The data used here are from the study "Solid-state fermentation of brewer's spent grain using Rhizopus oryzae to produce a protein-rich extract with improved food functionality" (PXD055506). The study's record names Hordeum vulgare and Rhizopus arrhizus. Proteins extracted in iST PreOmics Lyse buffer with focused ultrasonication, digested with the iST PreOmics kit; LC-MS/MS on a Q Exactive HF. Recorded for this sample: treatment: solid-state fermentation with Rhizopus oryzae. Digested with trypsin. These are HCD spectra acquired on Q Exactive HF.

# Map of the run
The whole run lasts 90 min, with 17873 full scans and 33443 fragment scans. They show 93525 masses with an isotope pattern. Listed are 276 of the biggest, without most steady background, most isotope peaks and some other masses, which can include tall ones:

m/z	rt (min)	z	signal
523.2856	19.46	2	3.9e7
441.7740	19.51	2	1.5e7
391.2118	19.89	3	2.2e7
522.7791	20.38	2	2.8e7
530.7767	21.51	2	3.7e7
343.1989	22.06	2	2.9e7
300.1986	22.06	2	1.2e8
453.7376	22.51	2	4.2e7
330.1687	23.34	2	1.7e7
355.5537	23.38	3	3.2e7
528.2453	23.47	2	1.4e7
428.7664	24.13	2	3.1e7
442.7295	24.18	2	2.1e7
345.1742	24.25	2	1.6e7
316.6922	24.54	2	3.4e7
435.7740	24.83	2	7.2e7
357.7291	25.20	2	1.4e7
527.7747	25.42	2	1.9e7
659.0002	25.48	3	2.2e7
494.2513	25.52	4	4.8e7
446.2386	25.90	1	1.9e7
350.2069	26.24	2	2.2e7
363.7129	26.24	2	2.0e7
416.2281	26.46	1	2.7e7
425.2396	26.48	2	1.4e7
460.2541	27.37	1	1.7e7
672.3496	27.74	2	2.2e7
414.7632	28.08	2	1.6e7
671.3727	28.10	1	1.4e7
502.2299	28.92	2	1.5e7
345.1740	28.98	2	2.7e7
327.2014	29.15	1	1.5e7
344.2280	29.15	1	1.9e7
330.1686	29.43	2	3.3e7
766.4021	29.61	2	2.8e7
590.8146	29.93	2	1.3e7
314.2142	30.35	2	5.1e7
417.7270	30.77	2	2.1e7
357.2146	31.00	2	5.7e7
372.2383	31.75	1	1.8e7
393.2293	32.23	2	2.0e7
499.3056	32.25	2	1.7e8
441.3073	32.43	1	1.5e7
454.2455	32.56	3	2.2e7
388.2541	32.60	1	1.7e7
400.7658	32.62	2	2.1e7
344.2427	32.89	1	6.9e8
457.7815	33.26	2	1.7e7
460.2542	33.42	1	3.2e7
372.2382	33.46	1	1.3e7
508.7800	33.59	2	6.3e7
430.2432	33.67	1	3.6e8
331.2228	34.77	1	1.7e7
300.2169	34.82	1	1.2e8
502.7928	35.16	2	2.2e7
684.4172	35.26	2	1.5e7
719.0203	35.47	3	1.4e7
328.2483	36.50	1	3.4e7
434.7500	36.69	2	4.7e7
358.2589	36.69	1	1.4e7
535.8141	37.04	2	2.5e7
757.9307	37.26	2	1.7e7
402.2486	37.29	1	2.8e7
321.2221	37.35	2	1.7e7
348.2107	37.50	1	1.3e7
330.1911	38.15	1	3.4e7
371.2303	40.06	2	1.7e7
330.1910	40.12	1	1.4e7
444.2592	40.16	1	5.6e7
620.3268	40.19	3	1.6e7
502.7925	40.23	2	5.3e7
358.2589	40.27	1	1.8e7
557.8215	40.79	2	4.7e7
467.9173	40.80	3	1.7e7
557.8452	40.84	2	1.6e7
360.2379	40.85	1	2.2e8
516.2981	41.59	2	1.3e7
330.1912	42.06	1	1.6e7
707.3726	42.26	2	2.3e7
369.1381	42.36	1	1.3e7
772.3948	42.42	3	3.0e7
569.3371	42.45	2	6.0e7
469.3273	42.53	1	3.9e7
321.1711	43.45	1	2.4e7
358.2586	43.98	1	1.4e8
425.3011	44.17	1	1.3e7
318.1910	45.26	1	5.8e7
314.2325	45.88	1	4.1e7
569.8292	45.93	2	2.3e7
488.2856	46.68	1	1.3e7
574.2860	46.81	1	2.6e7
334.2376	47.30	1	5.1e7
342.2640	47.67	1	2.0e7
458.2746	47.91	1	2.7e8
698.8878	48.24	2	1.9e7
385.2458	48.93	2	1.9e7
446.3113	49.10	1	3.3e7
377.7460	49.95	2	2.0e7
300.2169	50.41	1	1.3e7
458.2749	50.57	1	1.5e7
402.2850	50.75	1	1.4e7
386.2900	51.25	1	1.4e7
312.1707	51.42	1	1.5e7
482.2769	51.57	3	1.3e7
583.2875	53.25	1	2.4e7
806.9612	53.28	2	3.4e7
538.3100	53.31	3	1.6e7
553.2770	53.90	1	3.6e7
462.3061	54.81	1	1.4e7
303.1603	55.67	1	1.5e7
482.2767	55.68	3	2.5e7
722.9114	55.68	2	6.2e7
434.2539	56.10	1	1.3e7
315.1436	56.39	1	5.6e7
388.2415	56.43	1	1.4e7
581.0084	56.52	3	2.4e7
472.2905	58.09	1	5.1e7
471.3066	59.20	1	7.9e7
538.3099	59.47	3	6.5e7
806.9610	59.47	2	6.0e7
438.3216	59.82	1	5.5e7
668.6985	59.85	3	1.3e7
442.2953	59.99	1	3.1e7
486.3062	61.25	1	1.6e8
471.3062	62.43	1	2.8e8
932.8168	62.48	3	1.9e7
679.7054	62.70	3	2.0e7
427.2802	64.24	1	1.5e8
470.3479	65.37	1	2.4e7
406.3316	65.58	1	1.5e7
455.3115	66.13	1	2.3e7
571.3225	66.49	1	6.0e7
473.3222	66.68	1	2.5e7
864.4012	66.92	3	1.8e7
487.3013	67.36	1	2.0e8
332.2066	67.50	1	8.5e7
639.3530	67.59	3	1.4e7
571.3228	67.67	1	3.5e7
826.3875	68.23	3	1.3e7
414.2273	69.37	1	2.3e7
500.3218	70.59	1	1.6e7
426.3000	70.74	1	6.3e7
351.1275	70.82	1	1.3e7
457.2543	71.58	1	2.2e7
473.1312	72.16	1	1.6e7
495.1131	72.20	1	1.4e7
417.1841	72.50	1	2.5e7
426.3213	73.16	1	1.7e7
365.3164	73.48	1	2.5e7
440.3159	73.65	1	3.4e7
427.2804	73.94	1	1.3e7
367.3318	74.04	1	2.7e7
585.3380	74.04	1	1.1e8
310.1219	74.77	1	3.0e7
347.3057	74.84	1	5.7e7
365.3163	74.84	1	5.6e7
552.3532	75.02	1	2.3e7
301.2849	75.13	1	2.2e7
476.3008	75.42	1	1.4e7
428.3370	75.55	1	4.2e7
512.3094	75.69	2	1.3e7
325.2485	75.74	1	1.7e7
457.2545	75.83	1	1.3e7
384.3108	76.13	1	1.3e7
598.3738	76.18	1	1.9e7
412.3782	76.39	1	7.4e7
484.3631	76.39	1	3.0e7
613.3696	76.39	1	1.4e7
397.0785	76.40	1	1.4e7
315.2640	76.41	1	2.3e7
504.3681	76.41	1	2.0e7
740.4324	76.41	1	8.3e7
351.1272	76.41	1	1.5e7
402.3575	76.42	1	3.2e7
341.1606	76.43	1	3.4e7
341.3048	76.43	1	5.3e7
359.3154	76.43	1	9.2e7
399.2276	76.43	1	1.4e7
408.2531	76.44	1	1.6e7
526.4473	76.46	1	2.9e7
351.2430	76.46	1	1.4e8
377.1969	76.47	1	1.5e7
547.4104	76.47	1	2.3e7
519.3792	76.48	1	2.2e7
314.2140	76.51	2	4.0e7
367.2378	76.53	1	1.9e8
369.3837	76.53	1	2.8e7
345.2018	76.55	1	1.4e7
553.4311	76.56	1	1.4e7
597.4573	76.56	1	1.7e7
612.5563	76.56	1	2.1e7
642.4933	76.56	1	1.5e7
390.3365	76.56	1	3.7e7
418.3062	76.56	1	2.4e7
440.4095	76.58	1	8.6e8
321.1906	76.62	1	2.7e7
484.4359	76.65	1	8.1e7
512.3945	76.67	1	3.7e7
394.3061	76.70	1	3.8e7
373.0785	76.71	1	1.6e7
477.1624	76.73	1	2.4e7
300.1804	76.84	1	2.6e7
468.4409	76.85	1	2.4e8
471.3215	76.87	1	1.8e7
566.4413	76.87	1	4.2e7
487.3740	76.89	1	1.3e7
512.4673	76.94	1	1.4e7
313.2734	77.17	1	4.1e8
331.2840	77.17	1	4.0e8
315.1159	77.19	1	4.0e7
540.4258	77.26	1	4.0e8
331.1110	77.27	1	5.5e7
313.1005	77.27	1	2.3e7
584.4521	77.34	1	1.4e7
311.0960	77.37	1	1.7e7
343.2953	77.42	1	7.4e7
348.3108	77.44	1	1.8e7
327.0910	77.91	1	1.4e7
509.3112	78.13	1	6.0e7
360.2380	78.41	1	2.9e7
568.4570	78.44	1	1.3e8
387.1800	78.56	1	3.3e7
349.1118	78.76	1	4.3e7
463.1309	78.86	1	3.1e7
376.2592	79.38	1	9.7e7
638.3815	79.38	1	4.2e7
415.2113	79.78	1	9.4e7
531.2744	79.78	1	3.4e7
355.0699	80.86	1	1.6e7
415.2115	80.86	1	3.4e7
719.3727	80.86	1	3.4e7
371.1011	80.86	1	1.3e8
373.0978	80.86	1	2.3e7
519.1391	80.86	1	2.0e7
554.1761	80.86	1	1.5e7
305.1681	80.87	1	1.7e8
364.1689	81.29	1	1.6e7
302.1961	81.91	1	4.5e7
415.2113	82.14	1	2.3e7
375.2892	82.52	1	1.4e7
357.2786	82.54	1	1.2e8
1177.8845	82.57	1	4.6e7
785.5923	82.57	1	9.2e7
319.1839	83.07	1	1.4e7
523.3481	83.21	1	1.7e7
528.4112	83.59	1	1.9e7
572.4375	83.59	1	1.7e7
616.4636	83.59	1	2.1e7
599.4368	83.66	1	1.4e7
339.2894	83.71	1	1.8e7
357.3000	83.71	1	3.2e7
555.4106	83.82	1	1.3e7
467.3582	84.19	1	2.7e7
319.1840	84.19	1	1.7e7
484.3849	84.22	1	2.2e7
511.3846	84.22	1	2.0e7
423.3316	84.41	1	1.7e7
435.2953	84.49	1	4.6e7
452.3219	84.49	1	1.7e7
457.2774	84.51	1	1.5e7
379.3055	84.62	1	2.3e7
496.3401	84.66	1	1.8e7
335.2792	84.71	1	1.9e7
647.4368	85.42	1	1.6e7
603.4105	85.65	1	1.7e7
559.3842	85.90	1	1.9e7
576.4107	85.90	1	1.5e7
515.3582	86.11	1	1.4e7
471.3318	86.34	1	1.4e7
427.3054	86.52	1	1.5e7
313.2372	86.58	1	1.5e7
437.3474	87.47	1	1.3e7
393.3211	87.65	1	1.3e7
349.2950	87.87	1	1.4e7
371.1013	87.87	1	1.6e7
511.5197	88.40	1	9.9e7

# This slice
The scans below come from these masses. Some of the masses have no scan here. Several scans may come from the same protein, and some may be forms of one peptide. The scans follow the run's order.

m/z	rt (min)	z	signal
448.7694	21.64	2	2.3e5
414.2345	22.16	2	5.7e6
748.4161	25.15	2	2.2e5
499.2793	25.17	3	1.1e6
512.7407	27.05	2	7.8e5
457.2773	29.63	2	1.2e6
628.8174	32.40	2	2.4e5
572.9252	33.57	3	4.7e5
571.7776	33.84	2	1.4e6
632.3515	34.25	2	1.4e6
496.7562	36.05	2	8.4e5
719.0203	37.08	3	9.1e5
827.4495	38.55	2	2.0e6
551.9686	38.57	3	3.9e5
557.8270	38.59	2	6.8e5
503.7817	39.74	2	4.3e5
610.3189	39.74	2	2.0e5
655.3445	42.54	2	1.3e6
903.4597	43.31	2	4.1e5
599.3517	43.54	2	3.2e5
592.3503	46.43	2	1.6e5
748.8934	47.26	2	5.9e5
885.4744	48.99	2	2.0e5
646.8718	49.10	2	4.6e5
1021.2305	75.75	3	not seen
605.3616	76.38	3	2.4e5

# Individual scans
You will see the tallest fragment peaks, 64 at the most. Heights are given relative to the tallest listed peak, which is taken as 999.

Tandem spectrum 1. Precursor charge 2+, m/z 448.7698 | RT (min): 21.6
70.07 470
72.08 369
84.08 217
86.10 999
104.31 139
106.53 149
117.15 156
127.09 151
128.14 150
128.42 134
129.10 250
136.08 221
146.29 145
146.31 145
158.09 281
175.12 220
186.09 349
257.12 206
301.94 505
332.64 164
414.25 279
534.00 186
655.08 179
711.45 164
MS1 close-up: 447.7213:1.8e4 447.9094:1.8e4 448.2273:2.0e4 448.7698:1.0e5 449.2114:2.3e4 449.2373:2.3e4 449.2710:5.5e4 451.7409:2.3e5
Ranking: {"NAAIIPAAR": "55%"}
Source protein: Ribosomal eL28/Mak16 domain-containing protein (G6F64_001265, A0A9P6XIL4, Rhizopus oryzae), if the peptide is right
Annotated peaks:
imm(P) 70.07
imm(L/I) 86.10
a2 158.09
y1 175.12
b2 186.09
b3 257.12
y4 414.25
y7 711.45

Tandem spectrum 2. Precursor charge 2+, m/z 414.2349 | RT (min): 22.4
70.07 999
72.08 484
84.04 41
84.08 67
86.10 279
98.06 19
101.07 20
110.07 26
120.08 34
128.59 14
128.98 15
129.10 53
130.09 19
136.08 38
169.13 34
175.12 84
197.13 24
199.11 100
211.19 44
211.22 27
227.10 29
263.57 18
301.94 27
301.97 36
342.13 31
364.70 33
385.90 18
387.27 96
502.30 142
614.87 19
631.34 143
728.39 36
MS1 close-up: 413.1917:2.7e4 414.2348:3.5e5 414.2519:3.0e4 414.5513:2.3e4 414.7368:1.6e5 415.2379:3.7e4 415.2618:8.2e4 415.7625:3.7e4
Ranking: {"VPEDVLR": "95%"}
Source protein: Alpha-amylase inhibitor BDAI-1 (IAD1, P13691, Hordeum vulgare)
Annotated peaks:
imm(P) 70.07
imm(V) 72.08
imm(E-H2O) 84.04
imm(L/I) 86.10
a2 169.13
y1 175.12
b2 197.13
internal PE-CO 199.11
internal PE 227.10
internal PED 342.13
y6²⁺ 364.70
y3 387.27
y4 502.30
y5 631.34
y6 728.39

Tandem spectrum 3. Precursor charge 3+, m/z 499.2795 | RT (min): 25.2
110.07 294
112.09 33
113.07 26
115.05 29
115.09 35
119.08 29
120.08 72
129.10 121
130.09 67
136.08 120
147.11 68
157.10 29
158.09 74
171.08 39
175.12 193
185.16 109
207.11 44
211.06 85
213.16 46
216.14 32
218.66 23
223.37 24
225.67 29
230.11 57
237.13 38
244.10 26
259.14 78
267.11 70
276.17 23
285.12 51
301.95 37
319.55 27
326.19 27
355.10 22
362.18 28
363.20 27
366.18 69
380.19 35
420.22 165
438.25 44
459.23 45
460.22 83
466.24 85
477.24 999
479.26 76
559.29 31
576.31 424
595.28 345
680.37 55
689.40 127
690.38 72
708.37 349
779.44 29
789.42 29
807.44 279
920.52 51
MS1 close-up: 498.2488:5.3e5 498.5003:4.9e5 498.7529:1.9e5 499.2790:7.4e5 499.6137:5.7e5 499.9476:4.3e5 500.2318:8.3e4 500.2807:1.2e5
Ranking: {"TQVHEIVLVGGSTR": "99%"}
Source protein: Predicted protein (F2E4C2, Hordeum vulgare)
Annotated peaks:
imm(H) 110.07
imm(R-NH3) 112.09
internal GG 115.05
internal VG-CO 129.10
internal VG 157.10
y1-NH3 158.09
y1 175.12
internal IV-CO 185.16
internal IV 213.16
b2 230.11
internal VH 237.13
y2-NH3 259.14
internal HE 267.11
y2 276.17
y3 363.20
internal VHE 366.18
internal HEI 380.19
y4 420.22
y5-H2O 459.23
y5-NH3 460.22
b4 466.24
y5 477.24
y6 576.31
b5 595.28
a6 680.37
y7 689.40
b6 708.37
a7 779.44
b7-H2O 789.42
b7 807.44
b8 920.52

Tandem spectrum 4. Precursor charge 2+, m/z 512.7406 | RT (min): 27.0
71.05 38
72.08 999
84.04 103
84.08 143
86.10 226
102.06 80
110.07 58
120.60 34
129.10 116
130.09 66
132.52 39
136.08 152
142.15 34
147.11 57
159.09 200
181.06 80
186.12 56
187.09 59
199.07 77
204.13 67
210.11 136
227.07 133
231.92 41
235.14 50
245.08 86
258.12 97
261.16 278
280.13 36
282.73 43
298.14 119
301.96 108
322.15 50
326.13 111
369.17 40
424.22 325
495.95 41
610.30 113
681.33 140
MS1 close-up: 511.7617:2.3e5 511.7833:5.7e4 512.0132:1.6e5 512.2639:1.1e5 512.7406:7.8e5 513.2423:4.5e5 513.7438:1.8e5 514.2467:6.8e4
Ranking: {"EDVAWYGGK": "99%"}
Source protein: Predicted protein (F2D6E9, Hordeum vulgare)
Annotated peaks:
imm(V) 72.08
imm(E-H2O) 84.04
imm(K-NH3) 84.08
a1 102.06
y1-H2O 129.10
y1-NH3 130.09
imm(Y) 136.08
y1 147.11
imm(W) 159.09
y2-H2O 186.12
y2 204.13
b2-H2O 227.07
b2 245.08
internal AW 258.12
y3 261.16
b3-H2O 326.13
y4 424.22
y5 610.30
y6 681.33

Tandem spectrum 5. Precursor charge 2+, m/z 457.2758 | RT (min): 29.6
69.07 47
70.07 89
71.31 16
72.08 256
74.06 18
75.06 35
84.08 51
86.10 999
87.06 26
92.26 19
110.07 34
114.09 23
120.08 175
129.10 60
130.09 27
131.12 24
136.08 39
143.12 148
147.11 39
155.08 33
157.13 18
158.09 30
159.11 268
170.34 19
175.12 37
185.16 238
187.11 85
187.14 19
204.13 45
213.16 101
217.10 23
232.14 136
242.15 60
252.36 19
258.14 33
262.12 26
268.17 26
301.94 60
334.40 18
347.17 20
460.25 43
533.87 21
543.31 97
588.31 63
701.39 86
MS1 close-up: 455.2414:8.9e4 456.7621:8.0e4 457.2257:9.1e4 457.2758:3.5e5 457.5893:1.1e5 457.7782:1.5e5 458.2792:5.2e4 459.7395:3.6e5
Ranking: {"IVIQLN[Deamidated]GR": "99%"}
Source protein: 40S ribosomal protein S22 (G6F51_006489, A0A9P6YBG7, Rhizopus oryzae)
Annotated peaks:
imm(V) 72.08
imm(L/I) 86.10
y1-NH3 158.09
y1 175.12
a2 185.16
b2 213.16
y2 232.14
internal IQ 242.15
y3 347.17
y4 460.25
y5 588.31
y6 701.39

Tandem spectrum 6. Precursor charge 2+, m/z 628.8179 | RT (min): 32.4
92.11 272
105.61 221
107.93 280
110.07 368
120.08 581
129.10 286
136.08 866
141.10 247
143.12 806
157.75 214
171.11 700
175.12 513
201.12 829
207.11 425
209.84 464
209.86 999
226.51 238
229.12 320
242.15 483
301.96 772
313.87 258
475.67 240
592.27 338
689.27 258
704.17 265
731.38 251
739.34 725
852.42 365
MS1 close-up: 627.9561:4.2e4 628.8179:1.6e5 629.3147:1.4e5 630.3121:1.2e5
Ranking: {"AVAYLFSNSER": "95%"}
Source protein: Coatomer subunit beta (LOC123443546, A0A8I6WRC9, Hordeum vulgare)
Annotated peaks:
imm(F) 120.08
imm(Y) 136.08
a2 143.12
b2 171.11
y1 175.12
b3 242.15
y5 592.27
y6 739.34
y7 852.42

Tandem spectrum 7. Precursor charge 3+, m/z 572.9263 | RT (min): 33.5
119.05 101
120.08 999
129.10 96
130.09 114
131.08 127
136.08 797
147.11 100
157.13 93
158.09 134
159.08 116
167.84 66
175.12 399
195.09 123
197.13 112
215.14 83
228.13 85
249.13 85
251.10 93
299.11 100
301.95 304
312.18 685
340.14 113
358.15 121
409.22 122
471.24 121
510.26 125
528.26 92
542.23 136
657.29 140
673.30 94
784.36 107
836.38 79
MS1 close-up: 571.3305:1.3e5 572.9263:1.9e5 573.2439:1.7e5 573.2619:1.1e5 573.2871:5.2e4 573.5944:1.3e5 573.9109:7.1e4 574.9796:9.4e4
Ranking: {"HGYIGEFEEIDDHR": "99%"}
Source protein: 40S ribosomal protein S22 (G6F51_006489, A0A9P6YBG7, Rhizopus oryzae)
Annotated peaks:
imm(F) 120.08
imm(Y) 136.08
y1-NH3 158.09
y1 175.12
b2 195.09
y2 312.18
b3-H2O 340.14
b3 358.15
b4 471.24
b5 528.26
y4 542.23
b6 657.29
y6 784.36

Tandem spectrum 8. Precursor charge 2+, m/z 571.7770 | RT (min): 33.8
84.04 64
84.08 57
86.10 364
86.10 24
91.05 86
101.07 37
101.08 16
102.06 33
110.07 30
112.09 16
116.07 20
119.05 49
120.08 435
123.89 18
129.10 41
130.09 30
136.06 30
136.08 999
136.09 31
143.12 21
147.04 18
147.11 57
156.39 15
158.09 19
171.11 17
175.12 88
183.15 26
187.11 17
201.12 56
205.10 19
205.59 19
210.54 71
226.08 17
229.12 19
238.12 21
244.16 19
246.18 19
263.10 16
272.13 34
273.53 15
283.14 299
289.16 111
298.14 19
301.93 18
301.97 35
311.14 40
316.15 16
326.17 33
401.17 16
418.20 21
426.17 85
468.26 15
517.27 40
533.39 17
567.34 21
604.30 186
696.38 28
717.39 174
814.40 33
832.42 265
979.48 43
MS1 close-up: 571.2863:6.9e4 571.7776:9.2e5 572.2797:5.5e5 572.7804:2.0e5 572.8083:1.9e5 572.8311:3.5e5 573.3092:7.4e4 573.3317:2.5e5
Ranking: {"YFDLSVENR": "99%"}
Source protein: Isocitrate dehydrogenase [NADP] (G6F51_005581, A0A9P7CB82, Rhizopus oryzae)
Annotated peaks:
imm(E-H2O) 84.04
imm(L/I) 86.10
imm(E) 102.06
imm(R-NH3) 112.09
imm(F) 120.08
imm(Y) 136.08
y1-NH3 158.09
y1 175.12
internal SV 187.11
internal LS 201.12
internal DL 229.12
internal FD 263.10
y2-NH3 272.13
a2 283.14
y2 289.16
b2 311.14
y3 418.20
b3 426.17
y4 517.27
y5 604.30
y6 717.39
y7-H2O 814.40
y7 832.42
y8 979.48

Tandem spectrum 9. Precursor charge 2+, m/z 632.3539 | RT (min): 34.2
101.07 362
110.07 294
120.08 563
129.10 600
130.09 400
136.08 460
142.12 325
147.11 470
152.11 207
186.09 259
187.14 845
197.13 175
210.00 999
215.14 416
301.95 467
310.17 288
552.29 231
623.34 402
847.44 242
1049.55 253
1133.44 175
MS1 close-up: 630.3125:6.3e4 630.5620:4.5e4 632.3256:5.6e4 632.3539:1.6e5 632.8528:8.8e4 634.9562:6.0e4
Ranking: {"ITGQQLAELYK": "99%"}
Source protein: phosphopyruvate hydratase (G6F64_010277, A0A9P7BMV7, Rhizopus oryzae)
Annotated peaks:
imm(Q) 101.07
y1-H2O 129.10
y1-NH3 130.09
imm(Y) 136.08
y1 147.11
internal GQ 186.09
a2 187.14
b2-H2O 197.13
b2 215.14
y2 310.17
y4 552.29
y5 623.34
y7-NH3 847.44
y9 1049.55

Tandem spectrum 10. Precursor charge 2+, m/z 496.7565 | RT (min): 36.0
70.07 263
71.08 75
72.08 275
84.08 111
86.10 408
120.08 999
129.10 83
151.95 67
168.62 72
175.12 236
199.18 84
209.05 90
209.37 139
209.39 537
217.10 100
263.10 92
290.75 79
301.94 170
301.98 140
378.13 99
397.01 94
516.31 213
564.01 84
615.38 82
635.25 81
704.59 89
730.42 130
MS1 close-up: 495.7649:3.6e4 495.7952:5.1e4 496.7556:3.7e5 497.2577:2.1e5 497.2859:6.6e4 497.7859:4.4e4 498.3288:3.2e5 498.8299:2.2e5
Ranking: {"FDDVLLDR": "95%"}
Source protein: Isocitrate dehydrogenase [NAD] subunit 2, mitochondrial (G6F51_007498, A0A9P6XHG1, Rhizopus oryzae)
Annotated peaks:
imm(V) 72.08
imm(L/I) 86.10
imm(F) 120.08
y1 175.12
b2 263.10
b3 378.13
y4 516.31
y5 615.38
y6 730.42

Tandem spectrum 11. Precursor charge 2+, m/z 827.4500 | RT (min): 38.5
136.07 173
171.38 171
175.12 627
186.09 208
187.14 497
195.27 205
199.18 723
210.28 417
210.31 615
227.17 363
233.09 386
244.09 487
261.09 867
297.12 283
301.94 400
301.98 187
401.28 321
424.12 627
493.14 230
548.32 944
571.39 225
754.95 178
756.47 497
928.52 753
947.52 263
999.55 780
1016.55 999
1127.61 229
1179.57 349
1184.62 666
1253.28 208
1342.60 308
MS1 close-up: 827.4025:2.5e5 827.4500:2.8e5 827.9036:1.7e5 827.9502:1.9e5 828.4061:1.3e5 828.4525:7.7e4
Ranking: {"LLDQGQAGDNAGLLLR": "99%"}
Source protein: Elongation factor Tu, mitochondrial (G6F64_014147, A0A9P7BJV5, Rhizopus oryzae)
Annotated peaks:
y1 175.12
a2 199.18
b2 227.17
internal AGD 244.09
y3 401.28
y5 571.39
y7 756.47
y9 928.52
y10 999.55
y11 1127.61
y12 1184.62

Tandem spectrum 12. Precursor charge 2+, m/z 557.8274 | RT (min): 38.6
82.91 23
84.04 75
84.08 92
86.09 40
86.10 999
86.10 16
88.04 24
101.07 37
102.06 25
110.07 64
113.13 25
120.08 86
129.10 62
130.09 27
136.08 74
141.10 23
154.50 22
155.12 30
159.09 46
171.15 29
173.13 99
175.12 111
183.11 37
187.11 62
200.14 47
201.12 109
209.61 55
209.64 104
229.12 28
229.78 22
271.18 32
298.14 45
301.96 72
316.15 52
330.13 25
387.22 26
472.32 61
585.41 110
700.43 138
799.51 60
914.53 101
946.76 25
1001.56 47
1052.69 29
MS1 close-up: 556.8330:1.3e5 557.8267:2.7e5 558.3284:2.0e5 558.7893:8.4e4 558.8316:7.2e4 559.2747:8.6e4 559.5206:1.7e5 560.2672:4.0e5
Ranking: {"LSDVDIAIIR": "99%"}
Source protein: Isocitrate dehydrogenase [NAD] subunit 1, mitochondrial (G6F51_003634, A0A9P7CDP8, Rhizopus oryzae)
Annotated peaks:
imm(L/I) 86.10
imm(D) 88.04
a2 173.13
y1 175.12
b2-H2O 183.11
b2 201.12
internal DI 229.12
y2-NH3 271.18
b3-H2O 298.14
b3 316.15
internal DVD 330.13
y4 472.32
y5 585.41
y6 700.43
y7 799.51
y8 914.53
y9 1001.56

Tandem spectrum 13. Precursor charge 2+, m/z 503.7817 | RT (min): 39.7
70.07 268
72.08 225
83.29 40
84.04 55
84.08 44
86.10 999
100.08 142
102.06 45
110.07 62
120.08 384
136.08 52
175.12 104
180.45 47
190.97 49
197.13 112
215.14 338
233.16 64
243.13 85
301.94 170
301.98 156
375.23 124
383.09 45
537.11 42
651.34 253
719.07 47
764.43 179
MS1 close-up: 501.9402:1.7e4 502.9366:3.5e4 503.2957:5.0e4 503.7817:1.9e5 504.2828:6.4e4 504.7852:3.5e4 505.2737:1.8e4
Ranking: {"EILFESLR": "95%"}
Source protein: Alpha-mannosidase (G6F64_007954, A0A9P6X5V5, Rhizopus oryzae)
Annotated peaks:
imm(E-H2O) 84.04
imm(L/I) 86.10
a1 102.06
imm(F) 120.08
y1 175.12
a2 215.14
b2 243.13
y3 375.23
y5 651.34
y6 764.43

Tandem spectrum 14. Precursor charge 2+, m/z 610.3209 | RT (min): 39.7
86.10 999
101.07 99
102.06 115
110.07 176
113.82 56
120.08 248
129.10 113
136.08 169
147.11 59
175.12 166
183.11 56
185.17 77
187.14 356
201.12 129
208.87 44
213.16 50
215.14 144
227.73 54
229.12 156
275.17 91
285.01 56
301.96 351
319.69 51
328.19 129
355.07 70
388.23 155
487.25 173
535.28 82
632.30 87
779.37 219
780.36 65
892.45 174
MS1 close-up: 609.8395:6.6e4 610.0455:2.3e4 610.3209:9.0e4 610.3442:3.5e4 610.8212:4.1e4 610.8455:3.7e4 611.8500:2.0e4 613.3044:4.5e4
Ranking: {"LDVLFEDAAAR": "99%"}
Source protein: Adenylosuccinate synthetase, chloroplastic (LOC123449582, F2DMF8, Hordeum vulgare)
Annotated peaks:
imm(L/I) 86.10
imm(E) 102.06
imm(F) 120.08
y1 175.12
internal VL-CO 185.17
a2 201.12
internal VL 213.16
b2 229.12
b3 328.19
y4 388.23
y6 632.30
y7 779.37
y8 892.45

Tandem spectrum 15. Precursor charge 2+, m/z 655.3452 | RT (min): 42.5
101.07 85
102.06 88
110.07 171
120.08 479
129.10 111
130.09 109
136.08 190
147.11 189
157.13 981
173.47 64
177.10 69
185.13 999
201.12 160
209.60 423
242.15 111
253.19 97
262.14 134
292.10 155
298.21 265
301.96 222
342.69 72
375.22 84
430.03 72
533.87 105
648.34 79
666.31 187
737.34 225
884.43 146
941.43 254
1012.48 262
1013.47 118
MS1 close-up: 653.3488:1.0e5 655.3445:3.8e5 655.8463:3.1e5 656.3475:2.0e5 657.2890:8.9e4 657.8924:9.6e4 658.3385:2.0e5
Ranking: {"ALLAGFAGM[Dioxidation]ALDK": "85%"}
Source protein: CipC protein (G6F51_007583, A0A9P6Y8I5, Rhizopus oryzae)
Annotated peaks:
imm(F) 120.08
y1-H2O 129.10
y1-NH3 130.09
y1 147.11
a2 157.13
b2 185.13
internal LAG 242.15
y2 262.14
internal AGM[Dioxidation] 292.10
b3 298.21
y3 375.22
y6 666.31
y7 737.34
y9 941.43
y10 1012.48

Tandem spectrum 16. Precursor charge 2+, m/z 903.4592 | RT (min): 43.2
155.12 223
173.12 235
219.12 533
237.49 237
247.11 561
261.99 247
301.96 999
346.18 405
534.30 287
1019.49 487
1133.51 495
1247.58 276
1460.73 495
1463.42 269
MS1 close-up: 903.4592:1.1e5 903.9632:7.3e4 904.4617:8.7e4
Ranking: {"M[Oxidation]VVTLINPVAM[Dioxidation]DEGLR": "35%"}
Source protein: Elongation factor Tu, mitochondrial (G6F64_014147, A0A9P7BJV5, Rhizopus oryzae), if the peptide is right
Annotated peaks:
a2 219.12
b2 247.11
b3 346.18
y9 1019.49
y10 1133.51
y13 1460.73

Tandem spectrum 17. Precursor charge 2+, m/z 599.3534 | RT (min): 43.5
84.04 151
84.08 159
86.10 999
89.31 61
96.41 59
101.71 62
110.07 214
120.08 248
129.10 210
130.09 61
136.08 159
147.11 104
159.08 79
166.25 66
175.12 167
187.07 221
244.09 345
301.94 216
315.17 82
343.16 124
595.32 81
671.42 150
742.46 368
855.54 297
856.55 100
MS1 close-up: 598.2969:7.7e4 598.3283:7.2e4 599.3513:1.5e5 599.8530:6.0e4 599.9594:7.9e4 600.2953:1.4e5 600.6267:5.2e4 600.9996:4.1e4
Ranking: {"DAGVIAGINVLR": "50%", "DAGVIAGLNVIR": "25%", "DAGVIAGLNVLR": "25%"}
I/L variants: identical fragment masses.
Source protein: Heat shock cognate 70 kDa protein (LOC123402646, A0A8I7BHK8, Hordeum vulgare)
Annotated peaks, taking the likeliest candidate:
imm(L/I) 86.10
a2 159.08
y1 175.12
b2 187.07
b3 244.09
a4 315.17
b4 343.16
y6 671.42
y7 742.46
y8 855.54

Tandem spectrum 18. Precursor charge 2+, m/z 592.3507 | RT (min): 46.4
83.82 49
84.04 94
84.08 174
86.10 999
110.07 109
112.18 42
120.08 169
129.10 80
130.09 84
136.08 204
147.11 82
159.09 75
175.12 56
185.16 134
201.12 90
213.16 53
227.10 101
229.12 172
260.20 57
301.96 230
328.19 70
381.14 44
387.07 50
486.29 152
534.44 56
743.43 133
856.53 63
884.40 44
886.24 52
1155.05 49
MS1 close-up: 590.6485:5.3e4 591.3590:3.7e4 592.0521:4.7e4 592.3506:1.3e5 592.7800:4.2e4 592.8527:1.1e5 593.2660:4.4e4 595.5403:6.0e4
Ranking: {"LDVLSGLPEIK": "99%"}
Source protein: Adenylosuccinate synthetase, chloroplastic (LOC123449582, F2DMF8, Hordeum vulgare)
Annotated peaks:
imm(E-H2O) 84.04
imm(K-NH3) 84.08
imm(L/I) 86.10
y1-H2O 129.10
y1-NH3 130.09
y1 147.11
internal VL-CO 185.16
a2 201.12
internal VL 213.16
internal PE 227.10
b2 229.12
y2 260.20
b3 328.19
y4 486.29
y7 743.43

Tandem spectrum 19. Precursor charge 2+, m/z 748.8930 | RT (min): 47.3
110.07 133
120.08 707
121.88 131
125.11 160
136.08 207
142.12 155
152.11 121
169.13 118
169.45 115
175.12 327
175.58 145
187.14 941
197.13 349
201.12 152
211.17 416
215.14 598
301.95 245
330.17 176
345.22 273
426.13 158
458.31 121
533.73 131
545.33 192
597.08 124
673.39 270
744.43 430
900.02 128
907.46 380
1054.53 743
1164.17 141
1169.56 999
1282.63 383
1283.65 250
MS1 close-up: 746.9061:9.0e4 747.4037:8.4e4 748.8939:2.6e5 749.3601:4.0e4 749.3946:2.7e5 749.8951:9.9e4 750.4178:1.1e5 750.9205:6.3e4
Ranking: {"LTIDFM[Dioxidation]AQSLGLR": "90%"}
Source protein: Predicted protein (F2DRX5, Hordeum vulgare)
Annotated peaks:
imm(F) 120.08
y1 175.12
a2 187.14
b2-H2O 197.13
internal SL 201.12
b2 215.14
internal TID 330.17
y3 345.22
internal DFM[Dioxidation] 426.13
y4 458.31
y5 545.33
y6 673.39
y7 744.43
y8 907.46
y9 1054.53
y10 1169.56
y11 1282.63

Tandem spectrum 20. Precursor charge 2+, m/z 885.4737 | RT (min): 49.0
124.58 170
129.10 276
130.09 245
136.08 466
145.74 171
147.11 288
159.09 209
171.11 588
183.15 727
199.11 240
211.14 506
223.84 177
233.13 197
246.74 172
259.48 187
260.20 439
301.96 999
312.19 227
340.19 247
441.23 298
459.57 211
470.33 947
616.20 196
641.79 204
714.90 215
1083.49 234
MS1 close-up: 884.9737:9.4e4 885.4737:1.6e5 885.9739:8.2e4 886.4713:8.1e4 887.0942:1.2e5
Ranking: {"TPIEWEEVDVTPIIK at M+1": "90%"}
Source protein: Isocitrate dehydrogenase [NAD] subunit 2, mitochondrial (G6F51_007498, A0A9P6XHG1, Rhizopus oryzae)
Annotated peaks:
y1-H2O 129.10
y1-NH3 130.09
y1 147.11
imm(W) 159.09
a2 171.11
b2 199.11
y2 260.20
b3 312.19
internal PIE 340.19
b4 441.23
y4 470.33

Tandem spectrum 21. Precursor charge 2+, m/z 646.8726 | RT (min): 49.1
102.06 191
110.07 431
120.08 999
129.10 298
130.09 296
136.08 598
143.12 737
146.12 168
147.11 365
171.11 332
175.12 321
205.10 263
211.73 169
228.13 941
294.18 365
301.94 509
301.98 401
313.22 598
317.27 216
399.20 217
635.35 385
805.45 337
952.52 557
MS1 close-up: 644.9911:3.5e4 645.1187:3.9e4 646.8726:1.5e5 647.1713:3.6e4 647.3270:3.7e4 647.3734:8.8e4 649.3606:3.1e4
Ranking: {"LGGIFGIGGGAVFK": "99%"}
Source protein: Hordoindoline-B2 (HINB-2, Q9LEH8, Hordeum vulgare)
Annotated peaks:
imm(F) 120.08
y1-H2O 129.10
y1-NH3 130.09
a2 143.12
y1 147.11
b2 171.11
internal FG 205.10
b3 228.13
y2 294.18
y7 635.35
y9 805.45
y10 952.52

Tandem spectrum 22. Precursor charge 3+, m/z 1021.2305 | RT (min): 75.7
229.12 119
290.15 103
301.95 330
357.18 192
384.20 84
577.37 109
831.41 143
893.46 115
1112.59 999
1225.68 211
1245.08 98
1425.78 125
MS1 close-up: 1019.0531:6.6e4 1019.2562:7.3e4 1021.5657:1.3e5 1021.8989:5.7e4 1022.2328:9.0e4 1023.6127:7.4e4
Ranking: {"LDQVNQVIGIDLLSQSLLPAIVELAEDR": "90%"}
Source protein: Phosphatase PP2A regulatory subunit A/Splicing factor 3B subunit 1-like HEAT repeat domain-containing protein (LOC123398603, A0A8I7BEB2, Hordeum vulgare)
Annotated peaks:
b2 229.12
y2 290.15
b3 357.18
y7 831.41
b8-NH3 893.46
y10 1112.59
y11 1225.68
y13 1425.78

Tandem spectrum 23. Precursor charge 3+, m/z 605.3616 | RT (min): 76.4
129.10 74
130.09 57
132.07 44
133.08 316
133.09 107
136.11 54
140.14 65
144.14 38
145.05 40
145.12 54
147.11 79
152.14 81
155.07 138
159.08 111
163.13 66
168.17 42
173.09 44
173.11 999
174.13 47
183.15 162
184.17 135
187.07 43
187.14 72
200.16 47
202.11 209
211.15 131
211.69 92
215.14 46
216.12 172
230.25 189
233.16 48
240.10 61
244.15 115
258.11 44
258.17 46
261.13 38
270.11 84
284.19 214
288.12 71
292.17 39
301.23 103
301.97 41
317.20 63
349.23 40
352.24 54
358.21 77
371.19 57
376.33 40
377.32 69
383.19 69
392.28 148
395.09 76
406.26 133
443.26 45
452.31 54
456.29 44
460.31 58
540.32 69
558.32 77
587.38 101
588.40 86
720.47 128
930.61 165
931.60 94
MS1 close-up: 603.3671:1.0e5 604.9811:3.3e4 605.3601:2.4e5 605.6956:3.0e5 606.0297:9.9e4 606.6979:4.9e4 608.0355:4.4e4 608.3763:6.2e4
Ranking: {"DATIEQLLPIFLSLLK": "90%"}
Source protein: Phosphatase PP2A regulatory subunit A/Splicing factor 3B subunit 1-like HEAT repeat domain-containing protein (LOC123398603, A0A8I7BEB2, Hordeum vulgare)
Annotated peaks:
y1-H2O 129.10
y1-NH3 130.09
y1 147.11
a2 159.08
b2 187.07
y3²⁺ 187.14
b3-H2O 270.11
b3 288.12
b4-H2O 383.19
y4 460.31
y6 720.47
y8 930.61

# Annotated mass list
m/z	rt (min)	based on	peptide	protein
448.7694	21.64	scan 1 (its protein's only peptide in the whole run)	NAAIIPAAR (uncertain)	Ribosomal eL28/Mak16 domain-containing protein (A0A9P6XIL4), if the peptide is right (rests on one peptide)
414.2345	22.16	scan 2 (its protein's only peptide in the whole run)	VPEDVLR	IAD1 (rests on one peptide)
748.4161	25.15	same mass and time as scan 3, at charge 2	TQVHEIVLVGGSTR	Predicted protein (F2E4C2)
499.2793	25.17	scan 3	TQVHEIVLVGGSTR	Predicted protein (F2E4C2)
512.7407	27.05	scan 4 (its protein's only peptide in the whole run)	EDVAWYGGK	Predicted protein (F2D6E9) (rests on one peptide)
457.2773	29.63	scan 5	IVIQLN[Deamidated]GR	40S ribosomal protein S22 (A0A9P6YBG7)
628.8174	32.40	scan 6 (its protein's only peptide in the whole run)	AVAYLFSNSER	Coatomer subunit beta (A0A8I6WRC9) (rests on one peptide)
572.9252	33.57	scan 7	HGYIGEFEEIDDHR	40S ribosomal protein S22 (A0A9P6YBG7)
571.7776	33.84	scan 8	YFDLSVENR	Isocitrate dehydrogenase [NADP] (A0A9P7CB82)
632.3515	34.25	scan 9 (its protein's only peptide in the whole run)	ITGQQLAELYK	phosphopyruvate hydratase (A0A9P7BMV7) (rests on one peptide)
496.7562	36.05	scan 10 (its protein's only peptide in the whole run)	FDDVLLDR	Isocitrate dehydrogenase [NAD] subunit 2, mitochondrial (A0A9P6XHG1) (rests on one peptide)
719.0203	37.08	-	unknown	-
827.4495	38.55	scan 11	LLDQGQAGDNAGLLLR	Elongation factor Tu, mitochondrial (A0A9P7BJV5)
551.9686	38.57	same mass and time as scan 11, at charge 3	LLDQGQAGDNAGLLLR	Elongation factor Tu, mitochondrial (A0A9P7BJV5)
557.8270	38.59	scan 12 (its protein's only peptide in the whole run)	LSDVDIAIIR	Isocitrate dehydrogenase [NAD] subunit 1, mitochondrial (A0A9P7CDP8) (rests on one peptide)
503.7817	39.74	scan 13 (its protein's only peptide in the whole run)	EILFESLR	Alpha-mannosidase (A0A9P6X5V5) (rests on one peptide)
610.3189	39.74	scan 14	LDVLFEDAAAR	Adenylosuccinate synthetase, chloroplastic (F2DMF8)
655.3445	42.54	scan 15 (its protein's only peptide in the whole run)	ALLAGFAGM[Dioxidation]ALDK	CipC protein (A0A9P6Y8I5) (rests on one peptide)
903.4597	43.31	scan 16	M[Oxidation]VVTLINPVAM[Dioxidation]DEGLR (only a guess)	Elongation factor Tu, mitochondrial (A0A9P7BJV5), if the peptide is right
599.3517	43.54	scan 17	DAGVIAGINVLR (I or L uncertain)	Heat shock cognate 70 kDa protein (A0A8I7BHK8)
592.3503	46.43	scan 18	LDVLSGLPEIK	Adenylosuccinate synthetase, chloroplastic (F2DMF8)
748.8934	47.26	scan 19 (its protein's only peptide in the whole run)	LTIDFM[Dioxidation]AQSLGLR	Predicted protein (F2DRX5) (rests on one peptide)
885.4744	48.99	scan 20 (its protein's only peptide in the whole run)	TPIEWEEVDVTPIIK at M+1	Isocitrate dehydrogenase [NAD] subunit 2, mitochondrial (A0A9P6XHG1) (rests on one peptide)
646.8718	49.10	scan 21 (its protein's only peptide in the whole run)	LGGIFGIGGGAVFK	HINB-2 (rests on one peptide)
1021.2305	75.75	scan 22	LDQVNQVIGIDLLSQSLLPAIVELAEDR	Phosphatase PP2A regulatory subunit A/Splicing factor 3B subunit 1-like HEAT repeat domain-containing protein (A0A8I7BEB2)
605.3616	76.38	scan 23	DATIEQLLPIFLSLLK	Phosphatase PP2A regulatory subunit A/Splicing factor 3B subunit 1-like HEAT repeat domain-containing protein (A0A8I7BEB2)

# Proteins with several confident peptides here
- Scans 5 and 7: 2 peptides of 40S ribosomal protein S22 (G6F51_006489, A0A9P6YBG7, Rhizopus oryzae). These scans cover residues 44-57 and 61-68 of its 130 residues.
- Scans 10 and 20: 2 peptides of Isocitrate dehydrogenase [NAD] subunit 2, mitochondrial (G6F51_007498, A0A9P6XHG1, Rhizopus oryzae). These scans cover residues 75-89 and 242-249 of its 381 residues.
- Scans 14 and 18: 2 peptides of Adenylosuccinate synthetase, chloroplastic (LOC123449582, F2DMF8, Hordeum vulgare). These scans cover residues 224-234 and 394-404 of its 488 residues.
- Scans 22 and 23: 2 peptides of Phosphatase PP2A regulatory subunit A/Splicing factor 3B subunit 1-like HEAT repeat domain-containing protein (LOC123398603, A0A8I7BEB2, Hordeum vulgare). These scans cover residues 353-368 and 382-409 of its 587 residues.